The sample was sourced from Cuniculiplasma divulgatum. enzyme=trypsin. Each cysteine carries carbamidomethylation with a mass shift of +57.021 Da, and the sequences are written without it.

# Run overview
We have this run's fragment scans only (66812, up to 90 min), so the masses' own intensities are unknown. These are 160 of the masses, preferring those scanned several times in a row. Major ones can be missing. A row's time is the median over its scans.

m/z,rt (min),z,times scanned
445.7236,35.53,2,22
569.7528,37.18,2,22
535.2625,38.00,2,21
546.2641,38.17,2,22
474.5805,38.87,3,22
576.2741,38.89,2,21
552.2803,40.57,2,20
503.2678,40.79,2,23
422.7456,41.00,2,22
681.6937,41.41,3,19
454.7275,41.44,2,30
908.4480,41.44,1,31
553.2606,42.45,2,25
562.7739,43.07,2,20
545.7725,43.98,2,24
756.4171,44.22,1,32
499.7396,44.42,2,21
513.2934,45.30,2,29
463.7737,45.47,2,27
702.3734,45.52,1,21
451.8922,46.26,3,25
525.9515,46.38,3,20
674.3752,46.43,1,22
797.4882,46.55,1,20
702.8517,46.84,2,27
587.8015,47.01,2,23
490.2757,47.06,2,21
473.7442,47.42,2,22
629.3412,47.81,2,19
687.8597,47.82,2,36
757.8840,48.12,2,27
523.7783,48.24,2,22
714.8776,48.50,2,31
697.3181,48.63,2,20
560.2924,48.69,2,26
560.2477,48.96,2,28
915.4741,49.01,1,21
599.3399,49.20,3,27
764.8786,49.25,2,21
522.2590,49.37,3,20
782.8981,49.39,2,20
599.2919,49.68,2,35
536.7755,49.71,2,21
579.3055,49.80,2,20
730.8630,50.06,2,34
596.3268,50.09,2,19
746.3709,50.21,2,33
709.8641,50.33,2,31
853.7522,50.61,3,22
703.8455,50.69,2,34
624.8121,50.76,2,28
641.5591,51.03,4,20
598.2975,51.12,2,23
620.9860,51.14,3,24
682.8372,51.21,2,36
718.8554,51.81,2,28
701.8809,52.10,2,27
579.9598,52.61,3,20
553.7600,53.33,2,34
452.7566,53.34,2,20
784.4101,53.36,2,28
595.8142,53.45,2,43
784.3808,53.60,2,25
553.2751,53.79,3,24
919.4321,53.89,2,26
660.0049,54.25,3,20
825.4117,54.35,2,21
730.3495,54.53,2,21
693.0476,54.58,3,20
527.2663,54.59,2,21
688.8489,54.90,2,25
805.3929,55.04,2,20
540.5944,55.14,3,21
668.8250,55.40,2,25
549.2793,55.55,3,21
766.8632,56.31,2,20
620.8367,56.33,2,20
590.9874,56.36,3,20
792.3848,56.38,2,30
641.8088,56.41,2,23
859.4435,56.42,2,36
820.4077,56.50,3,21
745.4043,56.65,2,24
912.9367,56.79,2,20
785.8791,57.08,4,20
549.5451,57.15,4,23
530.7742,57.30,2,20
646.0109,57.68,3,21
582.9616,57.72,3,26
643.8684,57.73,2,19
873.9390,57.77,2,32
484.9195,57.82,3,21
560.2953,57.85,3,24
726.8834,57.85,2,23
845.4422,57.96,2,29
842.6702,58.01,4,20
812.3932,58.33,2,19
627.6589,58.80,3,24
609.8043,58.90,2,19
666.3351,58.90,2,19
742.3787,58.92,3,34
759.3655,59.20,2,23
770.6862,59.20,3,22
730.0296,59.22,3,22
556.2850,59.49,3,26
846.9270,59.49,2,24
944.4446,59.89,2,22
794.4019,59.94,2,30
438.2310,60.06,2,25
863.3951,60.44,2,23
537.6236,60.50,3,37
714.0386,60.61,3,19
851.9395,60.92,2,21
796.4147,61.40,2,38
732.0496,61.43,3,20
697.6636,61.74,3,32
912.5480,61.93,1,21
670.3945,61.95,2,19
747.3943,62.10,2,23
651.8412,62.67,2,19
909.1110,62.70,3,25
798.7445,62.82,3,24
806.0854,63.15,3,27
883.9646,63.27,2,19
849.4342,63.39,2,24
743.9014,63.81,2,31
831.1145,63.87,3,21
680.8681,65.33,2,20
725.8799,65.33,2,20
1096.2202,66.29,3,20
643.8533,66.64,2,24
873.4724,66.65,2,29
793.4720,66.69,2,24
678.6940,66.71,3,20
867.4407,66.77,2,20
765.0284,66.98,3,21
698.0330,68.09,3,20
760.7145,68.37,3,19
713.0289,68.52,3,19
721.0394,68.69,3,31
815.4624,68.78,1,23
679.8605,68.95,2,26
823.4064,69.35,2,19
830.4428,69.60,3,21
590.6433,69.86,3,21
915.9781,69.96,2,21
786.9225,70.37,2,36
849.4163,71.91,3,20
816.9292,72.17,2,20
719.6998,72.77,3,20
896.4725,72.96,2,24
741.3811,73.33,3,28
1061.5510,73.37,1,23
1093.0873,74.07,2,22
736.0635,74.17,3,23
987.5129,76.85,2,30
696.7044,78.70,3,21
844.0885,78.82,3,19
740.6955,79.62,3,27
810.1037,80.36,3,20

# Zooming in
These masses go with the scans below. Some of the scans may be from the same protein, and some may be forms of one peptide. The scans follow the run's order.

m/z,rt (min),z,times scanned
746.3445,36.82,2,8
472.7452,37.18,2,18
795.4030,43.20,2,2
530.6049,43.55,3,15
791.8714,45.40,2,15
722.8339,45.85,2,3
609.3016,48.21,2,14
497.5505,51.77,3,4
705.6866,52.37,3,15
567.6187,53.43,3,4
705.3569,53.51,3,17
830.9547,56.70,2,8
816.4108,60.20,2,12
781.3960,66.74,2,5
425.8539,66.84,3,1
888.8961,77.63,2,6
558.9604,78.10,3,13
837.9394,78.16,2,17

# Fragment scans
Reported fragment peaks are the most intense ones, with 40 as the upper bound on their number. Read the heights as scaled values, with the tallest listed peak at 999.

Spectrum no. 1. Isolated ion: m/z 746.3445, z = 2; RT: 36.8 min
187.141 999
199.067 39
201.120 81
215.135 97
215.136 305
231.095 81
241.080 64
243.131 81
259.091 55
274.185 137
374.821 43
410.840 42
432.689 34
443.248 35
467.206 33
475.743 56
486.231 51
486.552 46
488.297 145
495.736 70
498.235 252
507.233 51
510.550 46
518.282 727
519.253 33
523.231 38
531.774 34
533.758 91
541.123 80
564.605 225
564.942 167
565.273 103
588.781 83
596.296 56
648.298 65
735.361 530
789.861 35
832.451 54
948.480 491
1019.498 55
Identified fragments: y2 at 274.185, y4-H2O at 486.231, y9++ at 531.774, y10++ at 596.296, y7 at 832.451
Likeliest peptide: NGEETESIKDDVR
Match confidence: fairly confident
Other contenders: none

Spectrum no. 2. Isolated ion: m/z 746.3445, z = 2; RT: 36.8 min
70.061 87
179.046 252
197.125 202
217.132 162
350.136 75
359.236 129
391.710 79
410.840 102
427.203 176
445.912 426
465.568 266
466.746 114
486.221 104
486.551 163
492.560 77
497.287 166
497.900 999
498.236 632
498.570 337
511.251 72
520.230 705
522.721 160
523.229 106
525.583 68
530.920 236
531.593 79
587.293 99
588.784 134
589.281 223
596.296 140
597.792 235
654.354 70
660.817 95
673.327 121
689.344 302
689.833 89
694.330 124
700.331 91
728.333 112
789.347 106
Identified fragments: b9-NH3++ at 486.221, y10-H2O++ at 587.293, y10++ at 596.296, y11++ at 660.817
Likeliest peptide: NGEETESIKDDVR
Match confidence: tentative
Other contenders: none

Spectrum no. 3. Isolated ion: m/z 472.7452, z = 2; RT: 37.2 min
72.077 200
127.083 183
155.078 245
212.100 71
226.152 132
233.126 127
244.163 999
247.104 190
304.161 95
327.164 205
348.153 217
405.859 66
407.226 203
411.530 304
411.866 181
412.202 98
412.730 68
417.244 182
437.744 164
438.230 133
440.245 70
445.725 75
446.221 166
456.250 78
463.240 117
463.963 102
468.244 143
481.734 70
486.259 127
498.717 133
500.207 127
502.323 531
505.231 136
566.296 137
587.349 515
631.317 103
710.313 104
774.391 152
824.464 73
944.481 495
Identified fragments: y2 at 304.161, y3 at 417.244, y5 at 587.349, parent at 944.481
Likeliest peptide: GGDQGLIER
Match confidence: fairly confident
Other contenders: none

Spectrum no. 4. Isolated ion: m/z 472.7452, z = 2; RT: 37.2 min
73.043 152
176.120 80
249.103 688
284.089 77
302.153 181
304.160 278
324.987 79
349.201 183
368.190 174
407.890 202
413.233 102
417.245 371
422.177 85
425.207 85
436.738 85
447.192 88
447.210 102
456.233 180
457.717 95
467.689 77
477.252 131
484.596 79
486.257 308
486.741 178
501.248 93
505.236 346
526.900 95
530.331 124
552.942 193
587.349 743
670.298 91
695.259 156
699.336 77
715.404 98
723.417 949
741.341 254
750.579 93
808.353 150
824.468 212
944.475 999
Same precursor as scan 3 and at about the same time. The peaks in common include that scan's y2, y3 and y5.
Identified fragments: y2 at 304.160, y6-H2O++ at 349.201, y3 at 417.245, y4 at 530.331, y5 at 587.349, y6 at 715.404, parent at 944.475
Likeliest peptide: GGDQGLIER
Match confidence: confident
Other contenders: none

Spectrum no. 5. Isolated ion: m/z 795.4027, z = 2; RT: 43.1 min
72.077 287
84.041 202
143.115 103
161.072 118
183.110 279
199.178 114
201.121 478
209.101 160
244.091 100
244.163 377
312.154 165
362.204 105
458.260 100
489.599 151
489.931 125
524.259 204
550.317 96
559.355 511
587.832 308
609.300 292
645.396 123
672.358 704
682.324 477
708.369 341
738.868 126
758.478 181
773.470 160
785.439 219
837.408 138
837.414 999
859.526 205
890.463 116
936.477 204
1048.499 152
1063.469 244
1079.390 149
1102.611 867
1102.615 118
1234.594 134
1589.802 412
Identified fragments: a2 at 199.178, y11++ at 682.324, y12++ at 738.868, y7 at 890.463, y10 at 1234.594, parent at 1589.802
Likeliest peptide: LLESEQSEIEKER
Match confidence: fairly confident
Other contenders: none

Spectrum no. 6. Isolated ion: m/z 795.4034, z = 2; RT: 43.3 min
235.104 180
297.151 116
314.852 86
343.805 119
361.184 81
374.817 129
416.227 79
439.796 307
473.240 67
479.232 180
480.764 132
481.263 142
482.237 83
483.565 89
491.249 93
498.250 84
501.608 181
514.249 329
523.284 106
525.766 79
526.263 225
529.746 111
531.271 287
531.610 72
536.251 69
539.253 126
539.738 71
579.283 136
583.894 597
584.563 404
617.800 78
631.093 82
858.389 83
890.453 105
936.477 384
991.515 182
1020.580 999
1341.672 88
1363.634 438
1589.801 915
Identified fragments: y10++ at 617.800, y7 at 890.453, y11 at 1363.634, parent at 1589.801
Likeliest peptide: LLESEQSEIEKER
Match confidence: fairly confident
Other contenders: none

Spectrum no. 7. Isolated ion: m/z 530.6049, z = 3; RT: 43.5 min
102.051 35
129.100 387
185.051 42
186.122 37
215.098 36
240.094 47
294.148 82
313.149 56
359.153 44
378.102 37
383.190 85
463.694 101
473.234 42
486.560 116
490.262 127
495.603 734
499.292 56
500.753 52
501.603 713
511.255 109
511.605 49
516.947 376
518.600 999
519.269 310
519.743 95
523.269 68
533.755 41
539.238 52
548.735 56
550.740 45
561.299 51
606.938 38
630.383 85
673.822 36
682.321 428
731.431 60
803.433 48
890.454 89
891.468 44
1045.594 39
Identified fragments: y8-H2O++ at 500.753, y4 at 561.299, y11++ at 682.321, y6 at 803.433, y7 at 890.454
Likeliest peptide: LLESEQSEIEKER
Match confidence: fairly confident
Other contenders: none

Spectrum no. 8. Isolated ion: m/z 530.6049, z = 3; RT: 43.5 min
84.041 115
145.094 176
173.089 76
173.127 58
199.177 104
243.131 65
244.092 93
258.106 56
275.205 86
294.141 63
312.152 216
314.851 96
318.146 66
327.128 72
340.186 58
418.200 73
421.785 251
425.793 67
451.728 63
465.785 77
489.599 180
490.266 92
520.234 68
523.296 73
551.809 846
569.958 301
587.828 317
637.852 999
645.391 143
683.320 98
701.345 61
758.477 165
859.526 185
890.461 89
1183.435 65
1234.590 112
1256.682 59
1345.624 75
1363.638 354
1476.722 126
Identified fragments: a2 at 199.177, b6-NH3 at 683.320, y7 at 890.461, y10 at 1234.590, y11-H2O at 1345.624, y11 at 1363.638, y12 at 1476.722
Likeliest peptide: LLESEQSEIEKER
Match confidence: fairly confident
Other contenders: none

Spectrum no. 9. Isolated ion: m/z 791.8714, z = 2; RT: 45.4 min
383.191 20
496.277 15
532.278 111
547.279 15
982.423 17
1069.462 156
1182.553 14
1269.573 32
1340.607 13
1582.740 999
Identified fragments: b4-H2O at 383.191, b5-H2O at 496.277, y8 at 982.423, y9 at 1069.462, y10 at 1182.553, y11 at 1269.573, y12 at 1340.607, parent at 1582.740
Likeliest peptide: ELASISNDTDYQAR
Match confidence: fairly confident
Other contenders: none

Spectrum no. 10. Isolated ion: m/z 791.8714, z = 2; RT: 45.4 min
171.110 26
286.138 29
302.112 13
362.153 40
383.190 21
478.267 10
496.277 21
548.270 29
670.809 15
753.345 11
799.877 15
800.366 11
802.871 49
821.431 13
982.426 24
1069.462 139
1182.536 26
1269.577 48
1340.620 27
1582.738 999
Same precursor as scan 9 and at about the same time. The peaks in common include that scan's y8, y9, y10, y11 and y12.
Identified fragments: b4-H2O at 383.190, b5-H2O at 496.277, y12++ at 670.809, y6 at 753.345, y8 at 982.426, y9 at 1069.462, y10 at 1182.536, y11 at 1269.577, y12 at 1340.620, parent at 1582.738
Likeliest peptide: ELASISNDTDYQAR
Match confidence: fairly confident
Other contenders: none

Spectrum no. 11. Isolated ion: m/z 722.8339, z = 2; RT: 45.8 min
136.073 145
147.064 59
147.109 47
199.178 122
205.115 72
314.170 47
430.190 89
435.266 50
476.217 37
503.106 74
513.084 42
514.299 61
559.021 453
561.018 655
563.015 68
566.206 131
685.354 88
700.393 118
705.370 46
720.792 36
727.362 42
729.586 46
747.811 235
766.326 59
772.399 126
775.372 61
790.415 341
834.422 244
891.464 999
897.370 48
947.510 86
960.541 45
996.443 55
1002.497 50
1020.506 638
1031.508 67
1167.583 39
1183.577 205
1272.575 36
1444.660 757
Identified fragments: y6-H2O at 705.370, y11 at 1272.575, parent at 1444.660
Likeliest peptide: ATDEGTFNEAVYK
Match confidence: tentative
Other contenders: none

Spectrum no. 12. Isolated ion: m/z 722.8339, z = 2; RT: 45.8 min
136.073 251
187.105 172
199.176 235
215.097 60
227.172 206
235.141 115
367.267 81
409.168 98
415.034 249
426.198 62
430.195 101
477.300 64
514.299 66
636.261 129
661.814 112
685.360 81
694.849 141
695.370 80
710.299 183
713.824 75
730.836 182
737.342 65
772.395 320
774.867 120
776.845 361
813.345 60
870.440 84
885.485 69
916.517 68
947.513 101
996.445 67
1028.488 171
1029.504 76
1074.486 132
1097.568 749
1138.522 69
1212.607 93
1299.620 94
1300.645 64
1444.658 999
Identified fragments: parent-H2O++ at 713.824, y7 at 870.440, y9 at 1028.488, parent at 1444.658
Likeliest peptide: ATDEGTFNEAVYK
Match confidence: tentative
Other contenders: none

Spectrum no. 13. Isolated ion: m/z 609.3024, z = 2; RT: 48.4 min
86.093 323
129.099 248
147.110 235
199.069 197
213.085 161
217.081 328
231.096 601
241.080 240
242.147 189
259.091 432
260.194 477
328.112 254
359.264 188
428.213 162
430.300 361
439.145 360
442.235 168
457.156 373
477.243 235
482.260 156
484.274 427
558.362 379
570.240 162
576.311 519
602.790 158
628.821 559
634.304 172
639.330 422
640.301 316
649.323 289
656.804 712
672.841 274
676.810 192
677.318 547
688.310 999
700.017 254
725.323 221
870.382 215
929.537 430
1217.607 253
Identified fragments: no assignments
Likeliest peptide: no confident match

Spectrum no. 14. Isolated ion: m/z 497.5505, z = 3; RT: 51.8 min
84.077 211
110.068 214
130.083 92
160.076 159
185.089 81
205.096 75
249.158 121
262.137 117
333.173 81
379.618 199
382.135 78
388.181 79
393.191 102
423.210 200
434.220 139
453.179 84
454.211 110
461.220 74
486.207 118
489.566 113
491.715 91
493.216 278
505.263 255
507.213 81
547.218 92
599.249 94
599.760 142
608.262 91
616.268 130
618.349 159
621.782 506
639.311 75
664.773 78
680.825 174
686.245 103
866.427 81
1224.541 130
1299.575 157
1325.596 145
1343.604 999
Identified fragments: no assignments
Likeliest peptide: not identified

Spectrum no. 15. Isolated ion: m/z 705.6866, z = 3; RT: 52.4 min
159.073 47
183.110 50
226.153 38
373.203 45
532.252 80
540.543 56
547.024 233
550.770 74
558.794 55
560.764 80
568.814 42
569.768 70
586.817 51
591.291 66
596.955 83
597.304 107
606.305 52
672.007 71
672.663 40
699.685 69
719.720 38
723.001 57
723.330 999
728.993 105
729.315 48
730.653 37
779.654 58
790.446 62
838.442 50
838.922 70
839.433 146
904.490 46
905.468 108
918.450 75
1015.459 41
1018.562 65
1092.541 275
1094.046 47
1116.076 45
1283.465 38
Identified fragments: y19+++ at 672.007, parent-H2O+++ at 699.685, y8 at 790.446, y9 at 905.468, y10 at 1018.562
Likeliest peptide: TPDGNQFVHTLN[Deamidated]GTAIATTR
Match confidence: tentative
Other contenders: none

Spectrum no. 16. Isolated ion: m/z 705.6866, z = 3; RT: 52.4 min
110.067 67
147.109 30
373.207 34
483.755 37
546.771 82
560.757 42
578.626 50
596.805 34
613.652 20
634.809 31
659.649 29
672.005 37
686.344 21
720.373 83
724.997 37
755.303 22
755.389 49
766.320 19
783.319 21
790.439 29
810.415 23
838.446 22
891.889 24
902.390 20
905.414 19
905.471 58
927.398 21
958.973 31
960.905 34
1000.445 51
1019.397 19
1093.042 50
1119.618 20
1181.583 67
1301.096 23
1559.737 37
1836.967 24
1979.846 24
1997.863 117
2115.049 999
Identified fragments: y19+++ at 672.005, y8 at 790.439, y9 at 905.471, y18++ at 958.973, y11 at 1119.618, parent at 2115.049
Likeliest peptide: TPDGNQFVHTLN[Deamidated]GTAIATTR
Match confidence: tentative
Other contenders: none

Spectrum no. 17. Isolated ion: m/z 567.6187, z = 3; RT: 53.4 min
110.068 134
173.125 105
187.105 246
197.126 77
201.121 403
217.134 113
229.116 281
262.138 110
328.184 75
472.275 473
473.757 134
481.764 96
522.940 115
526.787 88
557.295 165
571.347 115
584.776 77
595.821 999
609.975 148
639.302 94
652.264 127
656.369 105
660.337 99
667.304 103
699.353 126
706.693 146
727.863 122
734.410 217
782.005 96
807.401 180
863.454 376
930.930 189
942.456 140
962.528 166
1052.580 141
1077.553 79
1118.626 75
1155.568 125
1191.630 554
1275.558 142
Identified fragments: no assignments
Likeliest peptide: no confident match

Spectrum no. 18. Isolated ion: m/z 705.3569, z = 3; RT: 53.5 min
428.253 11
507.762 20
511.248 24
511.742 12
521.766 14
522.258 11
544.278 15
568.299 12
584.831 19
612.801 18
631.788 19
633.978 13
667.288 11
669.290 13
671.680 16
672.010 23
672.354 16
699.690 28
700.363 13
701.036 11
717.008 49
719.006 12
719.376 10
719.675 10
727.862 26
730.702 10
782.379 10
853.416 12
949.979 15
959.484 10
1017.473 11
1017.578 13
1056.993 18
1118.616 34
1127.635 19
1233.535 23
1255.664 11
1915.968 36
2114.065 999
Identified fragments: y19+++ at 671.680, y19+++ 13C at 672.010, parent-NH3+++ at 699.690, y18-NH3++ at 949.979, y10 at 1017.578, y11 at 1118.616, y12 at 1255.664, y18 at 1915.968, parent at 2114.065
Likeliest peptide: TPDGNQFVHTLNGTAIATTR
Match confidence: tentative
Other contenders: none

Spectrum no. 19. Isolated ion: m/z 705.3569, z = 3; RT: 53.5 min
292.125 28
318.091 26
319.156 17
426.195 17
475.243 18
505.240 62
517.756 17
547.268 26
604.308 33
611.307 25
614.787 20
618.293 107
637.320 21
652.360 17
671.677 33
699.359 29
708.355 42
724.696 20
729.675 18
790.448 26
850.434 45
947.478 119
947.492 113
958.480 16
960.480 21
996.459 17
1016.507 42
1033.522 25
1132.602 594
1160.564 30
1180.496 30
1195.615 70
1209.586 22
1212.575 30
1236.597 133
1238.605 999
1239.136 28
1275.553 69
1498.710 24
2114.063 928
Identified fragments: y19+++ at 671.677, parent-H2O+++ at 699.359, y8 at 790.448, y18++ at 958.480, b9 at 996.459, parent at 2114.063
Likeliest peptide: TPDGNQFVHTLNGTAIATTR
Match confidence: tentative
Other contenders: none

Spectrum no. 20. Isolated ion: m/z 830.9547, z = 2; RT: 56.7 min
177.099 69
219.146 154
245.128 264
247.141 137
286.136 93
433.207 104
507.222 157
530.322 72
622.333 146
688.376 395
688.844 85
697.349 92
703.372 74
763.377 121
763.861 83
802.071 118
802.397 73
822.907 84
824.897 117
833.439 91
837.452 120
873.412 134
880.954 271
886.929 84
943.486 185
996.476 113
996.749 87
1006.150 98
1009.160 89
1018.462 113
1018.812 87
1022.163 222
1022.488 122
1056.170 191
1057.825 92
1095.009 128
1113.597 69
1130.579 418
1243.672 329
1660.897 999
Identified fragments: y10 at 943.486, y12 at 1113.597, parent at 1660.897
Likeliest peptide: TYVIAGIGPGQGLSTAR
Match confidence: tentative
Other contenders: none

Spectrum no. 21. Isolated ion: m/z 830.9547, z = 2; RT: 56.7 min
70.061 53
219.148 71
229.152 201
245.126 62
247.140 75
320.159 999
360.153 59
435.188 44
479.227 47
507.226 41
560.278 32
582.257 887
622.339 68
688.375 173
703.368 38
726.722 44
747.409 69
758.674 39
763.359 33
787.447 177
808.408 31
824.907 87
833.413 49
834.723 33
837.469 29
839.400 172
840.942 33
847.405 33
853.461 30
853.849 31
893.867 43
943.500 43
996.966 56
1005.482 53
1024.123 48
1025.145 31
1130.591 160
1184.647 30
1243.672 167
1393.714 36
Identified fragments: y10 at 943.500, y13 at 1184.647
Likeliest peptide: TYVIAGIGPGQGLSTAR
Match confidence: tentative
Other contenders: none

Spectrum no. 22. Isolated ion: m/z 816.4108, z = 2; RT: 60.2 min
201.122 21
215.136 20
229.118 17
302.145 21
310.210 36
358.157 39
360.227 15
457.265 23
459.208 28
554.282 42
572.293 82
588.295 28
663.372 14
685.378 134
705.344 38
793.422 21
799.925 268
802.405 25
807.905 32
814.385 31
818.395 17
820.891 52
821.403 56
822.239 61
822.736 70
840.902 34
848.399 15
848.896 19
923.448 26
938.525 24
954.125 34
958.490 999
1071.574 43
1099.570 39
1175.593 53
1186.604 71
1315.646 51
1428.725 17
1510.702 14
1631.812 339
Identified fragments: a2 at 201.122, b2 at 229.118, b5 at 554.282, y12++ at 588.295, parent-NH3++ at 807.905, y12 at 1175.593, parent at 1631.812
Likeliest peptide: DILDPGSSMVNIGASR
Match confidence: tentative
Other contenders: none

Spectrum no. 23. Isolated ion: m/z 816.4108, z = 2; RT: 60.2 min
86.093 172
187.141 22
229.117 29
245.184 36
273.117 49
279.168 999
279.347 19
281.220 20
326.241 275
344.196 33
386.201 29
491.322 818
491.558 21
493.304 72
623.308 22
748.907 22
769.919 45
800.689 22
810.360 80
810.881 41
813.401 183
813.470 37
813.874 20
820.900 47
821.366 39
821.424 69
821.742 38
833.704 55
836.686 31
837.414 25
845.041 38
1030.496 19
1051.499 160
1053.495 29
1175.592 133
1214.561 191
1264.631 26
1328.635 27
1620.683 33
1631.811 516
Identified fragments: immonium L/I at 86.093, b2 at 229.117, y12 at 1175.592, parent at 1631.811
Likeliest peptide: DILDPGSSMVNIGASR
Match confidence: tentative
Other contenders: none

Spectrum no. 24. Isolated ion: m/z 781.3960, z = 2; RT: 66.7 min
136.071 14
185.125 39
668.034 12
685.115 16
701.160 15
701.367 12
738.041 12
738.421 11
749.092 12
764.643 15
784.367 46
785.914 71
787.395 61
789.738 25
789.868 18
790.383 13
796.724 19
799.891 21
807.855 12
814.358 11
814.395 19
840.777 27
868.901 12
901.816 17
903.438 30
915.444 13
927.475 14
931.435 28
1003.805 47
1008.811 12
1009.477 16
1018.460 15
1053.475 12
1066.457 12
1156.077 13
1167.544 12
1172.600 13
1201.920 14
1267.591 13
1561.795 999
Identified fragments: b2 at 185.125, y8 at 903.438, y10 at 1167.544, parent at 1561.795
Likeliest peptide: ALIPYTGFDHISVE
Match confidence: tentative
Other contenders: none

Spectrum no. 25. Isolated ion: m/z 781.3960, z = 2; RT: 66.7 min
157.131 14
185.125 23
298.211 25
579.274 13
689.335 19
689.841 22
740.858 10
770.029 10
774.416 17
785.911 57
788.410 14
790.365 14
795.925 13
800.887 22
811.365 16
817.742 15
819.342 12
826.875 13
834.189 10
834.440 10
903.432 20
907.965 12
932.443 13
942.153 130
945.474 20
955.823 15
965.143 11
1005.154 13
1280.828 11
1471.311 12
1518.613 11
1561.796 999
Identified fragments: a2 at 157.131, b2 at 185.125, b3 at 298.211, y12++ at 689.335, y12++ 13C at 689.841, y8 at 903.432, parent at 1561.796
Likeliest peptide: ALIPYTGFDHISVE
Match confidence: tentative
Other contenders: none

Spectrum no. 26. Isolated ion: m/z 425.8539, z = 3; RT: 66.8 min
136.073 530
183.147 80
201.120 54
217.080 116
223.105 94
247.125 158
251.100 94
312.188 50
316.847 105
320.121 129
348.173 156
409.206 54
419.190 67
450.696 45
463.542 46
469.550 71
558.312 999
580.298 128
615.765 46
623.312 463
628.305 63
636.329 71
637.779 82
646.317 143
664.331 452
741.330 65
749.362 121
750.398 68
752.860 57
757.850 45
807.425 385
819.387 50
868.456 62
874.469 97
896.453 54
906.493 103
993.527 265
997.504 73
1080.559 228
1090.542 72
Identified fragments: no assignments
Likeliest peptide: no confident match

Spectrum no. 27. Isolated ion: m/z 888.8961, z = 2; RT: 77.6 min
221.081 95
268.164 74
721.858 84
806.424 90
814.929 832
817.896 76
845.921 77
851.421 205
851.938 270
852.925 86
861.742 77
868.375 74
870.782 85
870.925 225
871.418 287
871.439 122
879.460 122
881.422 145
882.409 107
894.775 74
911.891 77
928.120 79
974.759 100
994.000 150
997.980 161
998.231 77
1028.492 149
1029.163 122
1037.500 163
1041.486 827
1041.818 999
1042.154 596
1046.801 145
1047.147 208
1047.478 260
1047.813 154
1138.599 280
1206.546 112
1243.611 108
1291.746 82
Identified fragments: y8 at 881.422, y9 at 1028.492
Likeliest peptide: DDNFGSIFPFGFNDGK
Match confidence: tentative
Other contenders: none

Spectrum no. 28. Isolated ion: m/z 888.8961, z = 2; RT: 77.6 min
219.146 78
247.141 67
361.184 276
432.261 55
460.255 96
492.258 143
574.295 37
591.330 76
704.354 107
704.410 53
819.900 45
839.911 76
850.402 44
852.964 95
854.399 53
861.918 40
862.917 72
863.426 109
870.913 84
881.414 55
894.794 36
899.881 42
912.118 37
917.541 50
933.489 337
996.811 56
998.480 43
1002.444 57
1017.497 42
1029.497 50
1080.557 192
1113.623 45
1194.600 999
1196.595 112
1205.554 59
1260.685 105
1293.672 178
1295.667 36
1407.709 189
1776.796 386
Identified fragments: y8 at 881.414, parent at 1776.796
Likeliest peptide: DDNFGSIFPFGFNDGK
Match confidence: tentative
Other contenders: none

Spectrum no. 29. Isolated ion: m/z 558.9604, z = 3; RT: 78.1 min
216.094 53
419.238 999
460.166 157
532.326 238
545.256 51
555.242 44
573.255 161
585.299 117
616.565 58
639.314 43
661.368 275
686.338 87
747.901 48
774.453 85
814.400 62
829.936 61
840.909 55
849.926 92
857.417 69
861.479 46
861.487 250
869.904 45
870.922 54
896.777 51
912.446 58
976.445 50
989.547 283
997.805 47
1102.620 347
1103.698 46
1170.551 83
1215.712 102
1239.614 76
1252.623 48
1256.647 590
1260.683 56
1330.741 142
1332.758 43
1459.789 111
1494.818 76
Identified fragments: b2 at 216.094, y3 at 419.238, b4 at 460.166, y4 at 532.326, a5 at 545.256, b5-H2O at 555.242, b5 at 573.255, y5 at 661.368, b6 at 686.338, y6 at 774.453, b7 at 814.400, y7 at 861.479, y8 at 989.547, y9 at 1102.620, y10 at 1215.712, b11-NH3 at 1239.614, b11 at 1256.647, y11 at 1330.741, y12 at 1459.789
Likeliest peptide: NTEDLLQSLEIPFR
Match confidence: confident
Other contenders: none

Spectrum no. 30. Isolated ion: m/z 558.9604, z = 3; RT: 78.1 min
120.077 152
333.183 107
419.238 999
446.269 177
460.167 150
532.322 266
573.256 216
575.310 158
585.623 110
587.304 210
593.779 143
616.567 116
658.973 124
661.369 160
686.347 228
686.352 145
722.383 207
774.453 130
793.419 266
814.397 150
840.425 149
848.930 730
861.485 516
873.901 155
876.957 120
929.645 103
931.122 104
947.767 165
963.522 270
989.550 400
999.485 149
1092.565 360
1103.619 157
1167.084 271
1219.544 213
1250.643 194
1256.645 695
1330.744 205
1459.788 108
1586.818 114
The same precursor as scan 29 and at about the same time. The peaks in common include scan 29's y3, y4, y5, y6, y7, y8, y11 and y12.
Identified fragments: y3 at 419.238, b4 at 460.167, y4 at 532.322, b5 at 573.256, y5 at 661.369, b6 at 686.347, y6 at 774.453, b7 at 814.397, y7 at 861.485, y8 at 989.550, b11 at 1256.645, y11 at 1330.744, y12 at 1459.788
Likeliest peptide: NTEDLLQSLEIPFR
Match confidence: confident
Other contenders: none

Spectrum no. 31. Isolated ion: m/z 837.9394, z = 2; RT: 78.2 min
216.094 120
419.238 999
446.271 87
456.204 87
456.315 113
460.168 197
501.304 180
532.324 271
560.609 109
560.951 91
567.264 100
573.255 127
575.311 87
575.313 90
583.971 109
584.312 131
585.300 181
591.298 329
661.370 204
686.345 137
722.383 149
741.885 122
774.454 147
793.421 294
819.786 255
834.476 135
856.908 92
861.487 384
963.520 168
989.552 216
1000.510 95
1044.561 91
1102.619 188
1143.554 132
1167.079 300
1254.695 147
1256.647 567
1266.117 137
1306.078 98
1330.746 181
Same neutral mass as scan 29, in a different charge state and at about the same time. The peaks in common include that scan's y3, y4, y5, y6, y7, y8, y9 and y11.
Identified fragments: b2 at 216.094, y3 at 419.238, b4 at 460.168, y4 at 532.324, b5 at 573.255, y5 at 661.370, b6 at 686.345, y6 at 774.454, y7 at 861.487, y8 at 989.552, y9 at 1102.619, b10 at 1143.554, b11 at 1256.647, y11 at 1330.746
Likeliest peptide: NTEDLLQSLEIPFR
Match confidence: confident
Other contenders: none

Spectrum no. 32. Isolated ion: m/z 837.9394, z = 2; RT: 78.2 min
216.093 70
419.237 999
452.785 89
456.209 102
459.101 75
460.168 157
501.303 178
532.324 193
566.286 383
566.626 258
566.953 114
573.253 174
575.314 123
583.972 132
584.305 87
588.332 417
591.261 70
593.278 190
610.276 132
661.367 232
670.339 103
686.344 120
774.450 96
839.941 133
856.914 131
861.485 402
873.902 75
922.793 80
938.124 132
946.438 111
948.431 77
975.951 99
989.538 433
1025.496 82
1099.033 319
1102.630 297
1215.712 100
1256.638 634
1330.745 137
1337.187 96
Same precursor as scan 31 and at about the same time. Recurring here: that scan's y3, y4, y5, y6, y7, y8, y9 and y11.
Identified fragments: y3 at 419.237, b4 at 460.168, y4 at 532.324, b5 at 573.253, y5 at 661.367, b6 at 686.344, y6 at 774.450, y7 at 861.485, y8 at 989.538, y9 at 1102.630, y10 at 1215.712, b11 at 1256.638, y11 at 1330.745
Likeliest peptide: NTEDLLQSLEIPFR
Match confidence: confident
Other contenders: none

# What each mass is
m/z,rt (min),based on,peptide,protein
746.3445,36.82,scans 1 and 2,NGEETESIKDDVR,serS
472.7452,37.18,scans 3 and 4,GGDQGLIER,serS
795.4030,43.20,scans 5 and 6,LLESEQSEIEKER,serS
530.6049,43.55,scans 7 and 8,LLESEQSEIEKER,serS
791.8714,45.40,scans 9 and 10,ELASISNDTDYQAR,serS
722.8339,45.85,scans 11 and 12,ATDEGTFNEAVYK (uncertain),"serS, if the peptide is right"
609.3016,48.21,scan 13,unassigned,-
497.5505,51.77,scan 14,unassigned,-
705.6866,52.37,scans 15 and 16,TPDGNQFVHTLN[Deamidated]GTAIATTR (uncertain),"serS, if the peptide is right"
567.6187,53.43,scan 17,unassigned,-
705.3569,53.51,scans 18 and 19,TPDGNQFVHTLNGTAIATTR (uncertain),"serS, if the peptide is right"
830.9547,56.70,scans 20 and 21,TYVIAGIGPGQGLSTAR (uncertain),"Short-chain dehydrogenase/reductase SDR (A0A1N5VFH4), if the peptide is right"
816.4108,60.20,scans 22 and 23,DILDPGSSMVNIGASR (uncertain),"Short-chain dehydrogenase/reductase SDR (A0A1N5VFH4), if the peptide is right"
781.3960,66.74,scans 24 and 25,ALIPYTGFDHISVE (uncertain),"serS, if the peptide is right"
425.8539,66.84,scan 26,unassigned,-
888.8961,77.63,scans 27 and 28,DDNFGSIFPFGFNDGK (uncertain),"Short-chain dehydrogenase/reductase SDR (A0A1N5VFH4), if the peptide is right"
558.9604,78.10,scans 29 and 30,NTEDLLQSLEIPFR,serS
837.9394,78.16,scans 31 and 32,NTEDLLQSLEIPFR,serS

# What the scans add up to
- Scans 1, 3, 4, 5, 6, 7, 8, 9, 10, 29, 30, 31 and 32: 5 peptides of Serine--tRNA ligase (serS, A0A1N5SXE7). These scans cover residues 22-30, 65-77, 85-97, 323-336 and 367-380 of its 440 residues. Scans 2, 11, 12, 15, 16, 18, 19, 24 and 25 may belong here too.